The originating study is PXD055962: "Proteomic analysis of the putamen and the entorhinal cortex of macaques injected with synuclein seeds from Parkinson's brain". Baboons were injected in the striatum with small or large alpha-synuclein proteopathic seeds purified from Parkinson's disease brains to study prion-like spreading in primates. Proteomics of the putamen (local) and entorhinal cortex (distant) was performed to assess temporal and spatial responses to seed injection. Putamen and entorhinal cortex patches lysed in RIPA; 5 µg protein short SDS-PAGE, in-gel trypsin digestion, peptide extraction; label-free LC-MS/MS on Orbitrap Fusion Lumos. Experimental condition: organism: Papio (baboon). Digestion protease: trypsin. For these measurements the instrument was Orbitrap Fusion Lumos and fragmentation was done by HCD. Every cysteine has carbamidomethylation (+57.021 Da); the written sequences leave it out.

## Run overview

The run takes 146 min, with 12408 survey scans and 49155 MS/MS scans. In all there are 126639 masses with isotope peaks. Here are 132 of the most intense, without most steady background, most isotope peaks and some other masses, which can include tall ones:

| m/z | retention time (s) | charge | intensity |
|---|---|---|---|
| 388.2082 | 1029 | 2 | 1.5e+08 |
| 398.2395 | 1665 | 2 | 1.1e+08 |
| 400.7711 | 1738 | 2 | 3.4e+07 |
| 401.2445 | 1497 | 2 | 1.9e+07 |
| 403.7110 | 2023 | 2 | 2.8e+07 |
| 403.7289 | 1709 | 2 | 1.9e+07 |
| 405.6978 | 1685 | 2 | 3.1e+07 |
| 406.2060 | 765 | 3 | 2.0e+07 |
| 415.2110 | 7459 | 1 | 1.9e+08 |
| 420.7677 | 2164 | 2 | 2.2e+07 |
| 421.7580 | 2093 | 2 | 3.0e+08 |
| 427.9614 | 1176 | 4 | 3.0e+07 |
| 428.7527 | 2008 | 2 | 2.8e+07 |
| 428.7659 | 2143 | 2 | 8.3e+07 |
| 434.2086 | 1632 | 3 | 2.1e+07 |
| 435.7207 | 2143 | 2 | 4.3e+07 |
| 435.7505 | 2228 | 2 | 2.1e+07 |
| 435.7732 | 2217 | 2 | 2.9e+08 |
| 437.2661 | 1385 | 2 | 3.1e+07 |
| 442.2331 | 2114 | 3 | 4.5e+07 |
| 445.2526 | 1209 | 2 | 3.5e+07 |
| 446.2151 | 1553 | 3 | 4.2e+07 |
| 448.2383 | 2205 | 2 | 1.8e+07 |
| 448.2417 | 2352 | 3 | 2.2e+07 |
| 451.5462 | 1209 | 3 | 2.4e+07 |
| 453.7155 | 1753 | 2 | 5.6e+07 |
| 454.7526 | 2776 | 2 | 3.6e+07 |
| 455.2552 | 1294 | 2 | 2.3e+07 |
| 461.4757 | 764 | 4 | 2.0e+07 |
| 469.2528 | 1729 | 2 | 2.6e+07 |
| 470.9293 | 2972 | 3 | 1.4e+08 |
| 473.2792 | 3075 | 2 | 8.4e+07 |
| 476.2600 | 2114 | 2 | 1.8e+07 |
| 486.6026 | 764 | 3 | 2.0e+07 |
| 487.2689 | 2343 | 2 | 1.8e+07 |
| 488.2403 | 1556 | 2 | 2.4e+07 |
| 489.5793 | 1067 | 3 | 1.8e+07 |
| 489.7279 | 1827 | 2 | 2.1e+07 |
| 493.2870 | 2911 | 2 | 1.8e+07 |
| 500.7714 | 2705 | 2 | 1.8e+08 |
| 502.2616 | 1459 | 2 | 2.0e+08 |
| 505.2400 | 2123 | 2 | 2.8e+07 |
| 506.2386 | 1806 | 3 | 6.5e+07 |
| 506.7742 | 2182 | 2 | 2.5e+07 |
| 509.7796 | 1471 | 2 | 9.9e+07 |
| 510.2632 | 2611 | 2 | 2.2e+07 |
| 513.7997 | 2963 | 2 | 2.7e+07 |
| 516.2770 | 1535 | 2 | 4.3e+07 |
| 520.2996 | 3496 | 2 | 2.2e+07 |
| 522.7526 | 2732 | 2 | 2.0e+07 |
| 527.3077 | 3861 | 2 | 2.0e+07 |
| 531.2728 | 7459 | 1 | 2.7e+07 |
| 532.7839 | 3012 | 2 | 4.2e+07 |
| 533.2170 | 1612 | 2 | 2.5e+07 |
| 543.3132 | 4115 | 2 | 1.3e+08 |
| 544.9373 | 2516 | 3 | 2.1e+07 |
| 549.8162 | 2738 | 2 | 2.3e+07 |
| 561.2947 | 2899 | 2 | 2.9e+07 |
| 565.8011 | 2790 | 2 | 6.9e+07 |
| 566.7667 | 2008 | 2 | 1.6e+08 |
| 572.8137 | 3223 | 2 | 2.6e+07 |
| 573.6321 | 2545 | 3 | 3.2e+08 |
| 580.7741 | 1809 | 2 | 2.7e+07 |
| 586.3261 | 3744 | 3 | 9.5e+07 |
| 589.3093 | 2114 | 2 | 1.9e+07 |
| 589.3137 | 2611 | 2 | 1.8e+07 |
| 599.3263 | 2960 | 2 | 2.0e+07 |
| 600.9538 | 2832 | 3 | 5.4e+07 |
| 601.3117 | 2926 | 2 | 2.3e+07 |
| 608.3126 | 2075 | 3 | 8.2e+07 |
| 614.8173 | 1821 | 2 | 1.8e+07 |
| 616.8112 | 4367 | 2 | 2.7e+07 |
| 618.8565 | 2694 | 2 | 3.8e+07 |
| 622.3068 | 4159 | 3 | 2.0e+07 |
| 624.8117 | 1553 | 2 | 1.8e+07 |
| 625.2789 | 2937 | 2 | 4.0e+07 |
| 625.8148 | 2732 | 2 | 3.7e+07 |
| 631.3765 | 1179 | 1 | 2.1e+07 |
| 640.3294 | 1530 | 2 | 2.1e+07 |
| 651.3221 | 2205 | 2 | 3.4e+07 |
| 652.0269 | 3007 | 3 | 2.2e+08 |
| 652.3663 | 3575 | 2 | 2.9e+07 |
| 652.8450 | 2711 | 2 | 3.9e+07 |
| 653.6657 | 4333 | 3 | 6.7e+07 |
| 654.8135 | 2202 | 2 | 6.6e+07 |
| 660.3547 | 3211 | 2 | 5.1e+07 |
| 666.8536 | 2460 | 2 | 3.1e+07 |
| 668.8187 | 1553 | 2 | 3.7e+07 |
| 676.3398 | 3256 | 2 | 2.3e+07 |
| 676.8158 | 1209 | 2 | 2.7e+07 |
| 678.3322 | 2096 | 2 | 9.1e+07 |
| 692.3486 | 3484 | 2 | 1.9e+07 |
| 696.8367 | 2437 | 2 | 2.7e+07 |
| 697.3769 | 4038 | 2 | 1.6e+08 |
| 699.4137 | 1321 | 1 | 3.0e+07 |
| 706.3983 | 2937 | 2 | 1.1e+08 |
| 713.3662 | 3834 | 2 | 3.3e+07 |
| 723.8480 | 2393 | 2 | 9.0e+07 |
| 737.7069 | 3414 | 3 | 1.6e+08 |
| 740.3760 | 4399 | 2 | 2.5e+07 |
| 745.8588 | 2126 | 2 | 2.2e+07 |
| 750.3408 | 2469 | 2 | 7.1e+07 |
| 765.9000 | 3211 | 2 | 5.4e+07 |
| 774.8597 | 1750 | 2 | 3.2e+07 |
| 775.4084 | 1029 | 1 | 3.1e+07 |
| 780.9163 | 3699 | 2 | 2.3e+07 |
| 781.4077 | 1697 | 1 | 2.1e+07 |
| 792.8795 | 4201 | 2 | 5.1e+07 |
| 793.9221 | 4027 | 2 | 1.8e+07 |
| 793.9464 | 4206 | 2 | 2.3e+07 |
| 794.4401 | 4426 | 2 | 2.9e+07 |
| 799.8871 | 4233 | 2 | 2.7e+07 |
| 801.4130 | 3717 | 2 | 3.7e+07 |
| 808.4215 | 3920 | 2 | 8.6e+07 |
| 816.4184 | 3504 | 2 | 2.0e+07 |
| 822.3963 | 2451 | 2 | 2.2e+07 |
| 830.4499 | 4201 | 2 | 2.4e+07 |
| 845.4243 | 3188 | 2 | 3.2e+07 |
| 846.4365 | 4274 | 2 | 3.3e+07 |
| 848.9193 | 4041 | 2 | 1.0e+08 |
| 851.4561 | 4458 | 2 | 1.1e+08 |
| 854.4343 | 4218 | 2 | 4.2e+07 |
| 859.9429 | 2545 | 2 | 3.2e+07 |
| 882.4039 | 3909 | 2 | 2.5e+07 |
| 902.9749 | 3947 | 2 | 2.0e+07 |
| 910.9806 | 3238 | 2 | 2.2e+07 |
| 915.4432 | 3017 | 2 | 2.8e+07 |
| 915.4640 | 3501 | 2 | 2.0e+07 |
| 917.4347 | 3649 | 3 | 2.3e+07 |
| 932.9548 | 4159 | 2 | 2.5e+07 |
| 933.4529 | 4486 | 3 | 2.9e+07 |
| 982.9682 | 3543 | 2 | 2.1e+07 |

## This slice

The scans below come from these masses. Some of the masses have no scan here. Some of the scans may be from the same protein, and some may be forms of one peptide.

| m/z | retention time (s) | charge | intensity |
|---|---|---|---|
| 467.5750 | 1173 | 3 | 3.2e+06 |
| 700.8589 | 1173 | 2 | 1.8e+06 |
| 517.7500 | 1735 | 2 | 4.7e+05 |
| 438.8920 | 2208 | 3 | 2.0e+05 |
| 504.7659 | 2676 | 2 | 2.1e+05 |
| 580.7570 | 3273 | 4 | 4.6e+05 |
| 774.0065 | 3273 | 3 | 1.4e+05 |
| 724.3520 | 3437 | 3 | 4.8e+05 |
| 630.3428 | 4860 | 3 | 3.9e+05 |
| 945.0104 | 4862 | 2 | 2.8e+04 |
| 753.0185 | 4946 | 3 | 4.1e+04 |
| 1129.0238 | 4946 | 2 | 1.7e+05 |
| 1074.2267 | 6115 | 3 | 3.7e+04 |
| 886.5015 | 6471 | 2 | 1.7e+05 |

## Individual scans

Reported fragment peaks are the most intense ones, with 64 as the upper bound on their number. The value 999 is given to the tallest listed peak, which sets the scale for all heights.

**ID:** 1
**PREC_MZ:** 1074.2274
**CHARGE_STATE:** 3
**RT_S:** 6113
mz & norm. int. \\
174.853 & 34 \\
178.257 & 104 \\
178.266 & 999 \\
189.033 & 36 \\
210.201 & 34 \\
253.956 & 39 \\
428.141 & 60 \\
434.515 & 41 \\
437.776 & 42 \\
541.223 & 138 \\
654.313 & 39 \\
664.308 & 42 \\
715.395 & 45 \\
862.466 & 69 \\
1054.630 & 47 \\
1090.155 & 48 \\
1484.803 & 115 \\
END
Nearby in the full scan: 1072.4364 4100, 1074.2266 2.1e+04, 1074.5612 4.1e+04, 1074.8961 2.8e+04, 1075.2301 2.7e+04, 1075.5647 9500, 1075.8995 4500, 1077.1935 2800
Explained peaks: 715.395 = y7, 862.466 = y8 +F, 1484.803 = y14, 428.141 = b4, 541.223 = b5 +L, 654.313 = b6 +I
Top hit: [Gln->pyro-Glu]-QDSNLIGPEGGVLSSTVVPQVQAVFPEGALTK (weak, 60%)
From: Ankyrin 2 (ANK2, A0A2I3MZ30, Papio anubis), if the peptide is right

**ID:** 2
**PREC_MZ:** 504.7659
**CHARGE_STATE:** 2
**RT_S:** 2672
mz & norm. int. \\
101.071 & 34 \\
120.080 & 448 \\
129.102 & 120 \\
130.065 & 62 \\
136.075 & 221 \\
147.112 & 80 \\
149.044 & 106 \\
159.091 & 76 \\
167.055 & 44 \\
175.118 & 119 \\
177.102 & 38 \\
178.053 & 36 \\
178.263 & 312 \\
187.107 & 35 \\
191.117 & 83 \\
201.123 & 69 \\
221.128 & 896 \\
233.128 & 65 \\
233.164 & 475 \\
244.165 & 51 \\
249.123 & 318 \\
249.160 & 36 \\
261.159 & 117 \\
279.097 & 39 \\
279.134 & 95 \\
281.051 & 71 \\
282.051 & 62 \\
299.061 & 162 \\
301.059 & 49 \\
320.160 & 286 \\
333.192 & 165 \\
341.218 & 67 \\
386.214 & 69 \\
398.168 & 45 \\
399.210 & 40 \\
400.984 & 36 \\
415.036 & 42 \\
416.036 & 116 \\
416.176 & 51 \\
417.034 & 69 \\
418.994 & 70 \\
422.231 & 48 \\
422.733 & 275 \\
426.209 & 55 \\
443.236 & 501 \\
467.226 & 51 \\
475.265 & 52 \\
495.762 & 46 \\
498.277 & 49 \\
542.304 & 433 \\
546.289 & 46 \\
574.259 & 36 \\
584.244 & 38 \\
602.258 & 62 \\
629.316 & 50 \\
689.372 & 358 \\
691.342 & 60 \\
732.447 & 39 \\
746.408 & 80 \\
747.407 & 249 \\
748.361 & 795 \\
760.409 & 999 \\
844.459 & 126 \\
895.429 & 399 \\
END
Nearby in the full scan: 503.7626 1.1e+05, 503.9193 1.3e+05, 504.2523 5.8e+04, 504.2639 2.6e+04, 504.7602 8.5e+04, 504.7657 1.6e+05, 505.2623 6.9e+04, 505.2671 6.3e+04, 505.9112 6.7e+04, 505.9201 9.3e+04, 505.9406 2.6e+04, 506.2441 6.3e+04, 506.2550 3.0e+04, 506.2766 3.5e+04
Explained peaks: 175.118 = y1 +R, 386.214 = y3 +PN, 443.236 = y4 +G, 542.304 = y5 +V, 689.372 = y6 +F, 760.409 = y7 +A, 249.123 = b2 +TF, 320.160 = b3 +A, 467.226 = b4 +F, 426.209 = y4-NH3, 221.128 = a2, 495.762 = prec-H2O²⁺, 120.080 = imm. F
Top hit: TFAFVGPNR (very strong, 99%)
From: NADH dehydrogenase [ubiquinone] 1 alpha subcomplex subunit 9, mitochondrial (NDUFA9, A0A096MT44, Papio anubis)

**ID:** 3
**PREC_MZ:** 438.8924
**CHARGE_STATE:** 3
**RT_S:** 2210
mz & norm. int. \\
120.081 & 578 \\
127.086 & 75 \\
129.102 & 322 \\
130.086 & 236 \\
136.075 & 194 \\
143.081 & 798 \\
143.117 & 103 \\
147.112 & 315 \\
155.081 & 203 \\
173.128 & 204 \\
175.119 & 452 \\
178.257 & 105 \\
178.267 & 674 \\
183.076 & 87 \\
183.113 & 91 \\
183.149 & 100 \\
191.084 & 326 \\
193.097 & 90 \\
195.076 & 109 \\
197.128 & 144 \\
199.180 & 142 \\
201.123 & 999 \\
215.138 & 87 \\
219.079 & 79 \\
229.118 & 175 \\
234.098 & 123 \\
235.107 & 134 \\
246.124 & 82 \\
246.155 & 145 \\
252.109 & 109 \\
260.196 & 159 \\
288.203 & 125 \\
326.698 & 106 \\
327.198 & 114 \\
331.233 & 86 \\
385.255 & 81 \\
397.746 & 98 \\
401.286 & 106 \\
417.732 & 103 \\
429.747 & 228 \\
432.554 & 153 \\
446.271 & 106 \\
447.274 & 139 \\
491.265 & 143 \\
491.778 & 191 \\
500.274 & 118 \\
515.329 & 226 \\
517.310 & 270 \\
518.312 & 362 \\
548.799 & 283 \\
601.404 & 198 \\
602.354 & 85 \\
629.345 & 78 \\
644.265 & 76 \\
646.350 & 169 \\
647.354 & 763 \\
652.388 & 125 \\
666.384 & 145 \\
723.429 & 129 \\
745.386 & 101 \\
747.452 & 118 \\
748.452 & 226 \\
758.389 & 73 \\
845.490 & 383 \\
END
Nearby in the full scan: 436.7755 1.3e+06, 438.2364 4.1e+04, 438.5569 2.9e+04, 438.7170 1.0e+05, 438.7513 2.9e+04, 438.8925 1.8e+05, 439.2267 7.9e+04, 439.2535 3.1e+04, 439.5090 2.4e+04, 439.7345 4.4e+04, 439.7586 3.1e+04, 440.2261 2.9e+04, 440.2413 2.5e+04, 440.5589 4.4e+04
Explained peaks: 175.119 = y1 +R, 288.203 = y2 +L, 401.286 = y3 +I, 515.329 = y4 +N, 652.388 = y5 +H, 326.698 = y5²⁺, 723.429 = y6 +A, 500.274 = y8²⁺ +FE, 417.732 = y7-H2O²⁺, 491.265 = y8-H2O²⁺, 183.076 = b2-NH3, 644.265 = b6-H2O, 432.554 = prec-H2O³⁺, 120.081 = imm. F, 327.198 = y5²⁺ 13C
Top hit: QADFEAHNILR isolated at M+1 (strong, 90%)

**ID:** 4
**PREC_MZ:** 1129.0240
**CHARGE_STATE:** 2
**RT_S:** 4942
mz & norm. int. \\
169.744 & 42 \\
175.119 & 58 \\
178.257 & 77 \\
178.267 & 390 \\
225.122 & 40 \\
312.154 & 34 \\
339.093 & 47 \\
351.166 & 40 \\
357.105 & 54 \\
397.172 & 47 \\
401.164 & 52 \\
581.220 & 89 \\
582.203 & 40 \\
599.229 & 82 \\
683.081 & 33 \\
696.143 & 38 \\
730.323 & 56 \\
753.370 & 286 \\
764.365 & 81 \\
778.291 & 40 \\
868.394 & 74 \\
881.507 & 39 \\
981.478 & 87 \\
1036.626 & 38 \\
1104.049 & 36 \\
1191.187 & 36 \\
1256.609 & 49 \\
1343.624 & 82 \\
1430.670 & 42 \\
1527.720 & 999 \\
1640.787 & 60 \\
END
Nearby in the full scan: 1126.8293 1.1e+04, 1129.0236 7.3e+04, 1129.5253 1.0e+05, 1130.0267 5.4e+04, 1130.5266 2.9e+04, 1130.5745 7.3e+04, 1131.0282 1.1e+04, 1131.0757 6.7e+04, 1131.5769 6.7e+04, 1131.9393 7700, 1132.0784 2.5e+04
Explained peaks: 175.119 = y1 +R, 753.370 = y6, 868.394 = y7 +D, 981.478 = y8 +L, 1256.609 = y10 +QF, 1430.670 = y12 +SS, 1527.720 = y13 +P, 764.365 = y13²⁺, 730.323 = b7, 225.122 = b2-H2O, 397.172 = b4-H2O, 599.229 = b6-H2O, 401.164 = int(LGDD)
Top hit: ELGDDSLPSSQFLDGMNYLR (strong, 90%)
From: Ankyrin 2 (ANK2, A0A2I3MZ30, Papio anubis)

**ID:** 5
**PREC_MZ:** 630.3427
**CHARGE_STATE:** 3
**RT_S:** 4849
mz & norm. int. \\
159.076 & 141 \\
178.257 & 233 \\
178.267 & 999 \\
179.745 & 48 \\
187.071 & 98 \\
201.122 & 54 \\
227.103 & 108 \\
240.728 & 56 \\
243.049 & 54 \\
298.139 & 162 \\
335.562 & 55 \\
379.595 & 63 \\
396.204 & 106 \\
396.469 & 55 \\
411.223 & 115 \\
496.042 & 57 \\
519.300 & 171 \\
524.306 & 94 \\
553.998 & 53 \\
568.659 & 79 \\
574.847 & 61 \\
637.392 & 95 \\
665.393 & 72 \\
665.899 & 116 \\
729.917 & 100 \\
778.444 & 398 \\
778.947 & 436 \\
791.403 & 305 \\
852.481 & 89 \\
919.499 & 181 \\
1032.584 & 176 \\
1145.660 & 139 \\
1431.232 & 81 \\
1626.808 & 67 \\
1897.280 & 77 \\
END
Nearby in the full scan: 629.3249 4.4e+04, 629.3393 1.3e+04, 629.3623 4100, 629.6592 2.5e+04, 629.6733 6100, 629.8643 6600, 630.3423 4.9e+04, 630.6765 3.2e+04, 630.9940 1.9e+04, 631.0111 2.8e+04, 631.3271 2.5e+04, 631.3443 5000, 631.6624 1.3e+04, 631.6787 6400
Explained peaks: 791.403 = y7, 396.204 = y7²⁺, 919.499 = y8 +K, 1032.584 = y9 +I, 1145.660 = y10 +I, 665.393 = y12²⁺ +AI, 729.917 = y13²⁺ +E, 778.444 = y14²⁺ +P, 519.300 = y14³⁺, 187.071 = b2 +DA, 159.076 = a2, 298.139 = int(PEA), 411.223 = int(PEAI), 524.306 = int(PEAII), 637.392 = int(PEAIII), 665.899 = y12²⁺ 13C, 778.947 = y14²⁺ 13C
Top hit: DAFPEAIIIKPSDIFGR (very strong, 99%)
From: NADH dehydrogenase [ubiquinone] 1 alpha subcomplex subunit 9, mitochondrial (NDUFA9, A0A096MT44, Papio anubis)

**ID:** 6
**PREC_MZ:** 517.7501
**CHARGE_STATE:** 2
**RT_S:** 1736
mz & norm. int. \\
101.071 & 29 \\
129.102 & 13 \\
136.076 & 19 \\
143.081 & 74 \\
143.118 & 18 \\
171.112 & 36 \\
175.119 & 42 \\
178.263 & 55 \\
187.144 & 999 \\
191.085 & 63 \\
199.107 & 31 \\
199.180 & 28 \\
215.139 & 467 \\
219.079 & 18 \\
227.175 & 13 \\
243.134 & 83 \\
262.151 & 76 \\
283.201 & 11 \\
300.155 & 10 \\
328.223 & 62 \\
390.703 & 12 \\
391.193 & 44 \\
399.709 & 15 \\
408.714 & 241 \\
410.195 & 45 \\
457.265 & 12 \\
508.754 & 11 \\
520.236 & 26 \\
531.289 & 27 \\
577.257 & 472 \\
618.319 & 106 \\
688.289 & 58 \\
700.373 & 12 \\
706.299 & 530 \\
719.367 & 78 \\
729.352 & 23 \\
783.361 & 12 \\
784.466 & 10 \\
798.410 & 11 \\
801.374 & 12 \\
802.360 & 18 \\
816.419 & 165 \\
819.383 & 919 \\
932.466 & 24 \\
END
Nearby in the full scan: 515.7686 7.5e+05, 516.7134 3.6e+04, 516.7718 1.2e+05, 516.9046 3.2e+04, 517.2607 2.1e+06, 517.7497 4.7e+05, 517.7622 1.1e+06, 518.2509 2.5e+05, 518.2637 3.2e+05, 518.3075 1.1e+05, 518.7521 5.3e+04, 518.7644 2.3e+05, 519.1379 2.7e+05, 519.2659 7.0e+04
Explained peaks: 175.119 = y1 +R, 531.289 = y5, 618.319 = y6 +S, 719.367 = y7 +T, 816.419 = y8 +P, 408.714 = y8²⁺, 219.079 = b2 +SM, 798.410 = y8-H2O, 399.709 = y8-H2O²⁺, 191.085 = a2
Top hit: SMPTSGALDR (very strong, 99%)
From: Phosphoglucomutase-1 (A0A2I3N9B2, Papio anubis)
Probable second peptide in the scan: TLLEGEESR (2+, m/z 517.26): 215.139 = b2, 262.151 = y2, 328.223 = b3, 391.193 = y3, 457.265 = b4, 520.236 = y4, 577.257 = y5, 706.299 = y6, 819.383 = y7, 932.466 = y8

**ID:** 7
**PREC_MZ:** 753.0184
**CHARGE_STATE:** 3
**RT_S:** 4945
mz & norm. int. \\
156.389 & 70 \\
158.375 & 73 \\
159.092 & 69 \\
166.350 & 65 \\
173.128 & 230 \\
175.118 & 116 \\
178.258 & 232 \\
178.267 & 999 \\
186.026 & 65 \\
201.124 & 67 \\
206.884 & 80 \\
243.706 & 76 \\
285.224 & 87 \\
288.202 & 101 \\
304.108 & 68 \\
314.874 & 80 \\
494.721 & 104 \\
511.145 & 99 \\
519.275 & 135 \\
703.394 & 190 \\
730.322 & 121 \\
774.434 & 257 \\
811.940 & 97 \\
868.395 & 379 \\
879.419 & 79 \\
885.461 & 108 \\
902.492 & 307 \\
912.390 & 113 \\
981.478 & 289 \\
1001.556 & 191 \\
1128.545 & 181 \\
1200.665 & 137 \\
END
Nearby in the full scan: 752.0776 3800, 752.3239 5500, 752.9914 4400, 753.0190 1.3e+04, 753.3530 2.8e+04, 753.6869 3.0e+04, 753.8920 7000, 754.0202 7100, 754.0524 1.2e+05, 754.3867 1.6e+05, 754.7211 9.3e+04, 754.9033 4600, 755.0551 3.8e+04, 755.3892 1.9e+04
The same neutral mass as scan 4, in a different charge state and at about the same time. Recurring here: that scan's b7, y1, y7 and y8.
Explained peaks: 175.118 = y1 +R, 288.202 = y2 +L, 868.395 = y7, 981.478 = y8 +L, 1128.545 = y9 +F, 730.322 = b7
Top hit: ELGDDSLPSSQFLDGMNYLR (strong, 90%)
From: Ankyrin 2 (ANK2, A0A2I3MZ30, Papio anubis)

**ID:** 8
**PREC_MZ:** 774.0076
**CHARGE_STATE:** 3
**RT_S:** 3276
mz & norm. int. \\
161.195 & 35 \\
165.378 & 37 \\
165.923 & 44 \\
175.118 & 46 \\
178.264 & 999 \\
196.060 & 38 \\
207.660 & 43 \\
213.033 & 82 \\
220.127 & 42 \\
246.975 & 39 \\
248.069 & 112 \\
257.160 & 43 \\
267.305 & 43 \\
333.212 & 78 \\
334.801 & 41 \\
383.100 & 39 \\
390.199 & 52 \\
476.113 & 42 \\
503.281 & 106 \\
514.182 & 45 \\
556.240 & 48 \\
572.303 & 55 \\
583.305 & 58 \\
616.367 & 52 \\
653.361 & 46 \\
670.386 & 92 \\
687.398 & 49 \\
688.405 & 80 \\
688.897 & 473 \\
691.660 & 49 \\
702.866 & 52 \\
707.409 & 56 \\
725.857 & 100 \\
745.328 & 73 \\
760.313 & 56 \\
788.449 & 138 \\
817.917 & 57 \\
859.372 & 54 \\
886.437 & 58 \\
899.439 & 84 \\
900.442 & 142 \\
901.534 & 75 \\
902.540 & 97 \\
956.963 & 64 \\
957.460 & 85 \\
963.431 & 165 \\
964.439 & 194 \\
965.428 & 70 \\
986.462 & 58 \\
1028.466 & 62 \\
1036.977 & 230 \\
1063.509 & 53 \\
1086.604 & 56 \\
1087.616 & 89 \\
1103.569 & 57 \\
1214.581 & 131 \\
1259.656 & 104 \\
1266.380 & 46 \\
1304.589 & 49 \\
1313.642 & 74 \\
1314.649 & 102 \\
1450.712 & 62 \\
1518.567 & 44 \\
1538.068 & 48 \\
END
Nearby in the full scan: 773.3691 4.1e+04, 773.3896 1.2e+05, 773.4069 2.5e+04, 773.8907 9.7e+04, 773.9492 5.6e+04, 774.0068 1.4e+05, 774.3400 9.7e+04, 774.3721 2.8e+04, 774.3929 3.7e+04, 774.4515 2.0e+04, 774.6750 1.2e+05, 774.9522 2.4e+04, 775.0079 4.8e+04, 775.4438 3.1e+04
Explained peaks: 333.212 = y3 +SVK, 986.462 = y8, 1214.581 = y10 +DI, 1313.642 = y11 +V, 1450.712 = y12 +H, 725.857 = y12²⁺, 817.917 = y14²⁺ +AL, 899.439 = y15²⁺ +Y, 956.963 = y16²⁺ +D, 1036.977 = y17²⁺ +C, 248.069 = b2 +SC, 1028.466 = y17-NH3²⁺, 957.460 = y16²⁺ 13C, 1314.649 = y11 13C
Top hit: SCCDYALHVDITHWNDSVK (very strong, 99%)
From: Dihydropyrimidinase like 3 (DPYSL3, A0A2I3LF07, Papio anubis)

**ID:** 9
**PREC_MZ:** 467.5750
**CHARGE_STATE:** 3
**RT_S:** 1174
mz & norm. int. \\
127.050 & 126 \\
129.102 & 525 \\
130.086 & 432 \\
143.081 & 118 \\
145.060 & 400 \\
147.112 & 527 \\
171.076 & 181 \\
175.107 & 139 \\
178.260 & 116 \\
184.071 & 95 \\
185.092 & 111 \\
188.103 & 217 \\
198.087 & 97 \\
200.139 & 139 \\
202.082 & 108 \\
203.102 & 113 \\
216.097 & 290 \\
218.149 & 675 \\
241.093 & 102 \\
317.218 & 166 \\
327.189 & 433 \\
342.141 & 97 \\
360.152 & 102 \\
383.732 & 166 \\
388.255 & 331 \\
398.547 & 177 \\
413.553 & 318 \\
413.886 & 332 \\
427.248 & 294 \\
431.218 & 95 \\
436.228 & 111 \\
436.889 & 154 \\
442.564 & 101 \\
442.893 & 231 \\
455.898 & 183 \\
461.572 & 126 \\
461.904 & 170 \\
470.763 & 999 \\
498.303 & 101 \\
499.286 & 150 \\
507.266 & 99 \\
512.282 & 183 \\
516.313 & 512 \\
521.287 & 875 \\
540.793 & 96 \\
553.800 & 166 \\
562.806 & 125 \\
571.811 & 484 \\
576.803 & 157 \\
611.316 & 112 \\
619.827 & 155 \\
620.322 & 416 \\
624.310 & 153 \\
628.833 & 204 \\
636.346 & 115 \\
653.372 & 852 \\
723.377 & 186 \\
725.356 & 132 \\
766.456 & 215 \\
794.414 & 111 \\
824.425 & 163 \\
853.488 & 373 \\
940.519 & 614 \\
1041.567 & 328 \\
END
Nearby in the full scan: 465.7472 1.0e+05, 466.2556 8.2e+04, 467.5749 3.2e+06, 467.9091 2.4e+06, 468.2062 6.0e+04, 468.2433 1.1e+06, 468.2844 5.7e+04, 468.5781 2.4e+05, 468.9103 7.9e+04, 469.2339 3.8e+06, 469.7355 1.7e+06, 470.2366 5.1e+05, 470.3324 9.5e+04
Explained peaks: 147.112 = y1 +K, 218.149 = y2 +A, 317.218 = y3 +V, 388.255 = y4 +A, 516.313 = y5 +Q, 653.372 = y6 +H, 327.189 = y6²⁺, 766.456 = y7 +L, 383.732 = y7²⁺, 853.488 = y8 +S, 427.248 = y8²⁺, 940.519 = y9 +S, 470.763 = y9²⁺, 1041.567 = y10 +T, 521.287 = y10²⁺, 571.811 = y11²⁺ +T, 628.833 = y12²⁺ +N, 145.060 = b2 +GS, 360.152 = b4 +NT, 129.102 = y1-H2O, 130.086 = y1-NH3, 200.139 = y2-H2O, 499.286 = y5-NH3, 636.346 = y6-NH3, 512.282 = y10-H2O²⁺, 562.806 = y11-H2O²⁺, 619.827 = y12-H2O²⁺, 620.322 = y12-NH3²⁺, 127.050 = b2-H2O, 241.093 = b3-H2O, 342.141 = b4-H2O, 461.572 = prec-H2O³⁺, 461.904 = prec-NH3³⁺, 175.107 = int(TT-CO), 184.071 = int(SN-H2O), 185.092 = int(TT-H2O), 188.103 = int(NT-CO), 198.087 = int(NT-H2O), 202.082 = int(SN), 203.102 = int(TT), 216.097 = int(NT), 436.228 = int(HQAV)
Top hit: GSNTTSSLHQAVAK (very strong, 99%)
From: Cytochrome b-c1 complex subunit 2, mitochondrial (UQCRC2, A0A096NHA5, Papio anubis)

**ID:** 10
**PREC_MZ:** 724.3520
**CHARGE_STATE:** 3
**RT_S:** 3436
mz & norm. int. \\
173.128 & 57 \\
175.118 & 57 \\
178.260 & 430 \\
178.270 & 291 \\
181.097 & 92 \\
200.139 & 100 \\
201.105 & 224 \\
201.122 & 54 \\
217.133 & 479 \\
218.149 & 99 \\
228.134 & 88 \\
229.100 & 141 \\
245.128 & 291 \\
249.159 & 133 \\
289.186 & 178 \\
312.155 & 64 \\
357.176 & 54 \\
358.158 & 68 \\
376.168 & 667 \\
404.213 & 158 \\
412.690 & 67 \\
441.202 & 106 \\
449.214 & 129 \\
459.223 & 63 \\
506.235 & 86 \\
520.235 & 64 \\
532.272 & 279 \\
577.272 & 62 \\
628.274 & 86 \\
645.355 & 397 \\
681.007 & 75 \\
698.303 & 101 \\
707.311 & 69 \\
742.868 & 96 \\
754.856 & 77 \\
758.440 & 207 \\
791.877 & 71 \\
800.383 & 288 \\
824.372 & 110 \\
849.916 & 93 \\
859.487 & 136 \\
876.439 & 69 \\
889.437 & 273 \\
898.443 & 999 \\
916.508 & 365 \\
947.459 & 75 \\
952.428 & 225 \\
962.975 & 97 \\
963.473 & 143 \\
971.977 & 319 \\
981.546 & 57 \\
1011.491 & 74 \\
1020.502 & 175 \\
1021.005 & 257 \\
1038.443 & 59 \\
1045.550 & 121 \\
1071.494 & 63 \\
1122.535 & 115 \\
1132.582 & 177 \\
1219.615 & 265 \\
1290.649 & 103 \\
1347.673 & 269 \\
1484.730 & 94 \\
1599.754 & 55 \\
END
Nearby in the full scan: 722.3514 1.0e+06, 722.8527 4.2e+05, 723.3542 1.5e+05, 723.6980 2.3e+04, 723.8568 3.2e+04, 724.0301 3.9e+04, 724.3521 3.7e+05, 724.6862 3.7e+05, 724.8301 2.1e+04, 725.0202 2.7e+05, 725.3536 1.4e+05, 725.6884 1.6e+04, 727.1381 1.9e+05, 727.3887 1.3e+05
Explained peaks: 218.149 = y2 +AK, 289.186 = y3 +A, 404.213 = y4 +D, 532.272 = y5 +Q, 645.355 = y6 +L, 758.440 = y7 +L, 859.487 = y8 +T, 916.508 = y9 +G, 1045.550 = y10 +E, 1132.582 = y11 +S, 1219.615 = y12 +S, 1290.649 = y13 +A, 1347.673 = y14 +G, 1484.730 = y15 +H, 742.868 = y15²⁺, 1599.754 = y16 +N[Deamidated], 800.383 = y16²⁺, 849.916 = y17²⁺ +V, 898.443 = y18²⁺ +P, 971.977 = y19²⁺ +F, 1020.502 = y20²⁺ +P, 229.100 = b2 +MP, 376.168 = b3 +F, 824.372 = b7, 412.690 = b7²⁺, 441.202 = b8²⁺ +G, 952.428 = b9 +A, 520.235 = b10²⁺ +S, 628.274 = b12²⁺ +SE, 707.311 = b14²⁺ +GT, 200.139 = y2-H2O, 201.122 = y2-NH3, 791.877 = y16-NH3²⁺, 889.437 = y18-H2O²⁺, 962.975 = y19-H2O²⁺, 1011.491 = y20-H2O²⁺, 358.158 = b3-H2O, 698.303 = b14-H2O²⁺, 201.105 = a2, 217.133 = int(PF-CO), 245.128 = int(PF), 312.155 = int(PVN[Deamidated]), 357.176 = int(LQD), 449.214 = int(PVN[Deamidated]H), 459.223 = int(FPVN[Deamidated]), 506.235 = int(PVN[Deamidated]HG), 577.272 = int(PVN[Deamidated]HGA), 963.473 = y19-H2O²⁺ 13C, 1021.005 = y20²⁺ 13C
Top hit: MPFPVN[Deamidated]HGASSEGTLLQDAAK (very strong, 99%)
From: Ubiquitin carboxyl-terminal hydrolase (UCHL1, A0A096MWM7, Papio anubis)

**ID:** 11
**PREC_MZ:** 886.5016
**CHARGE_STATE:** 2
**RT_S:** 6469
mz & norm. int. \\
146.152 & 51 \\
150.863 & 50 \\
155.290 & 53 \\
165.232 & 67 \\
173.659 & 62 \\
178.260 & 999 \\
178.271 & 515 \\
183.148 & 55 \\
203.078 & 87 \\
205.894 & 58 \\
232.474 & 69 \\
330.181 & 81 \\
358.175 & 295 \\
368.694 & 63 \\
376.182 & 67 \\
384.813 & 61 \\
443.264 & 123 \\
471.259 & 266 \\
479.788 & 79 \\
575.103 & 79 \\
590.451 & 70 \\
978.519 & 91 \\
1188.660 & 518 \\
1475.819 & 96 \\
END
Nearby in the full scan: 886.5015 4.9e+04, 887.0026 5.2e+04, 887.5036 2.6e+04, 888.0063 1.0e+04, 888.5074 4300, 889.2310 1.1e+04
Explained peaks: 978.519 = y9, 1188.660 = y11 +PI, 358.175 = b3 +[Gln->pyro-Glu]-QFV, 471.259 = b4 +L, 330.181 = a3, 443.264 = a4
Top hit: [Gln->pyro-Glu]-QFVLIPIGSLSWTTVK (strong, 90%)
From: NADH dehydrogenase [ubiquinone] 1 alpha subcomplex subunit 9, mitochondrial (NDUFA9, A0A096MT44, Papio anubis)

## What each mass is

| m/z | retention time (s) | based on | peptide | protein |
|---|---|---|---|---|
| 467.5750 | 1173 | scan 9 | GSNTTSSLHQAVAK | UQCRC2 |
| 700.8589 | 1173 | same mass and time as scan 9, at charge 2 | GSNTTSSLHQAVAK | UQCRC2 |
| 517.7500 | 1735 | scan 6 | SMPTSGALDR | Phosphoglucomutase-1 (A0A2I3N9B2) |
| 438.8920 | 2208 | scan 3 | QADFEAHNILR isolated at M+1 | - |
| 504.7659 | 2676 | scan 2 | TFAFVGPNR | NDUFA9 |
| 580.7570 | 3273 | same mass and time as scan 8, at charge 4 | SCCDYALHVDITHWNDSVK | DPYSL3 |
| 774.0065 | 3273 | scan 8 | SCCDYALHVDITHWNDSVK | DPYSL3 |
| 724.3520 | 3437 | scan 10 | MPFPVN[Deamidated]HGASSEGTLLQDAAK | UCHL1 |
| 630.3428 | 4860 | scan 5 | DAFPEAIIIKPSDIFGR | NDUFA9 |
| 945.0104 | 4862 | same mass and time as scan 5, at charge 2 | DAFPEAIIIKPSDIFGR | NDUFA9 |
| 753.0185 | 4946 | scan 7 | ELGDDSLPSSQFLDGMNYLR | ANK2 |
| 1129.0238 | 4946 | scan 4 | ELGDDSLPSSQFLDGMNYLR | ANK2 |
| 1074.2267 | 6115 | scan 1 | [Gln->pyro-Glu]-QDSNLIGPEGGVLSSTVVPQVQAVFPEGALTK (uncertain) | ANK2, if the peptide is right |
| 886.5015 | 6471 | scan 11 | [Gln->pyro-Glu]-QFVLIPIGSLSWTTVK | NDUFA9 |

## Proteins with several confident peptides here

- Scans 2, 5 and 11: 3 peptides of NADH dehydrogenase [ubiquinone] 1 alpha subcomplex subunit 9, mitochondrial (NDUFA9, A0A096MT44, Papio anubis). These scans cover residues 193-209, 222-237 and 262-270 of its 377 residues.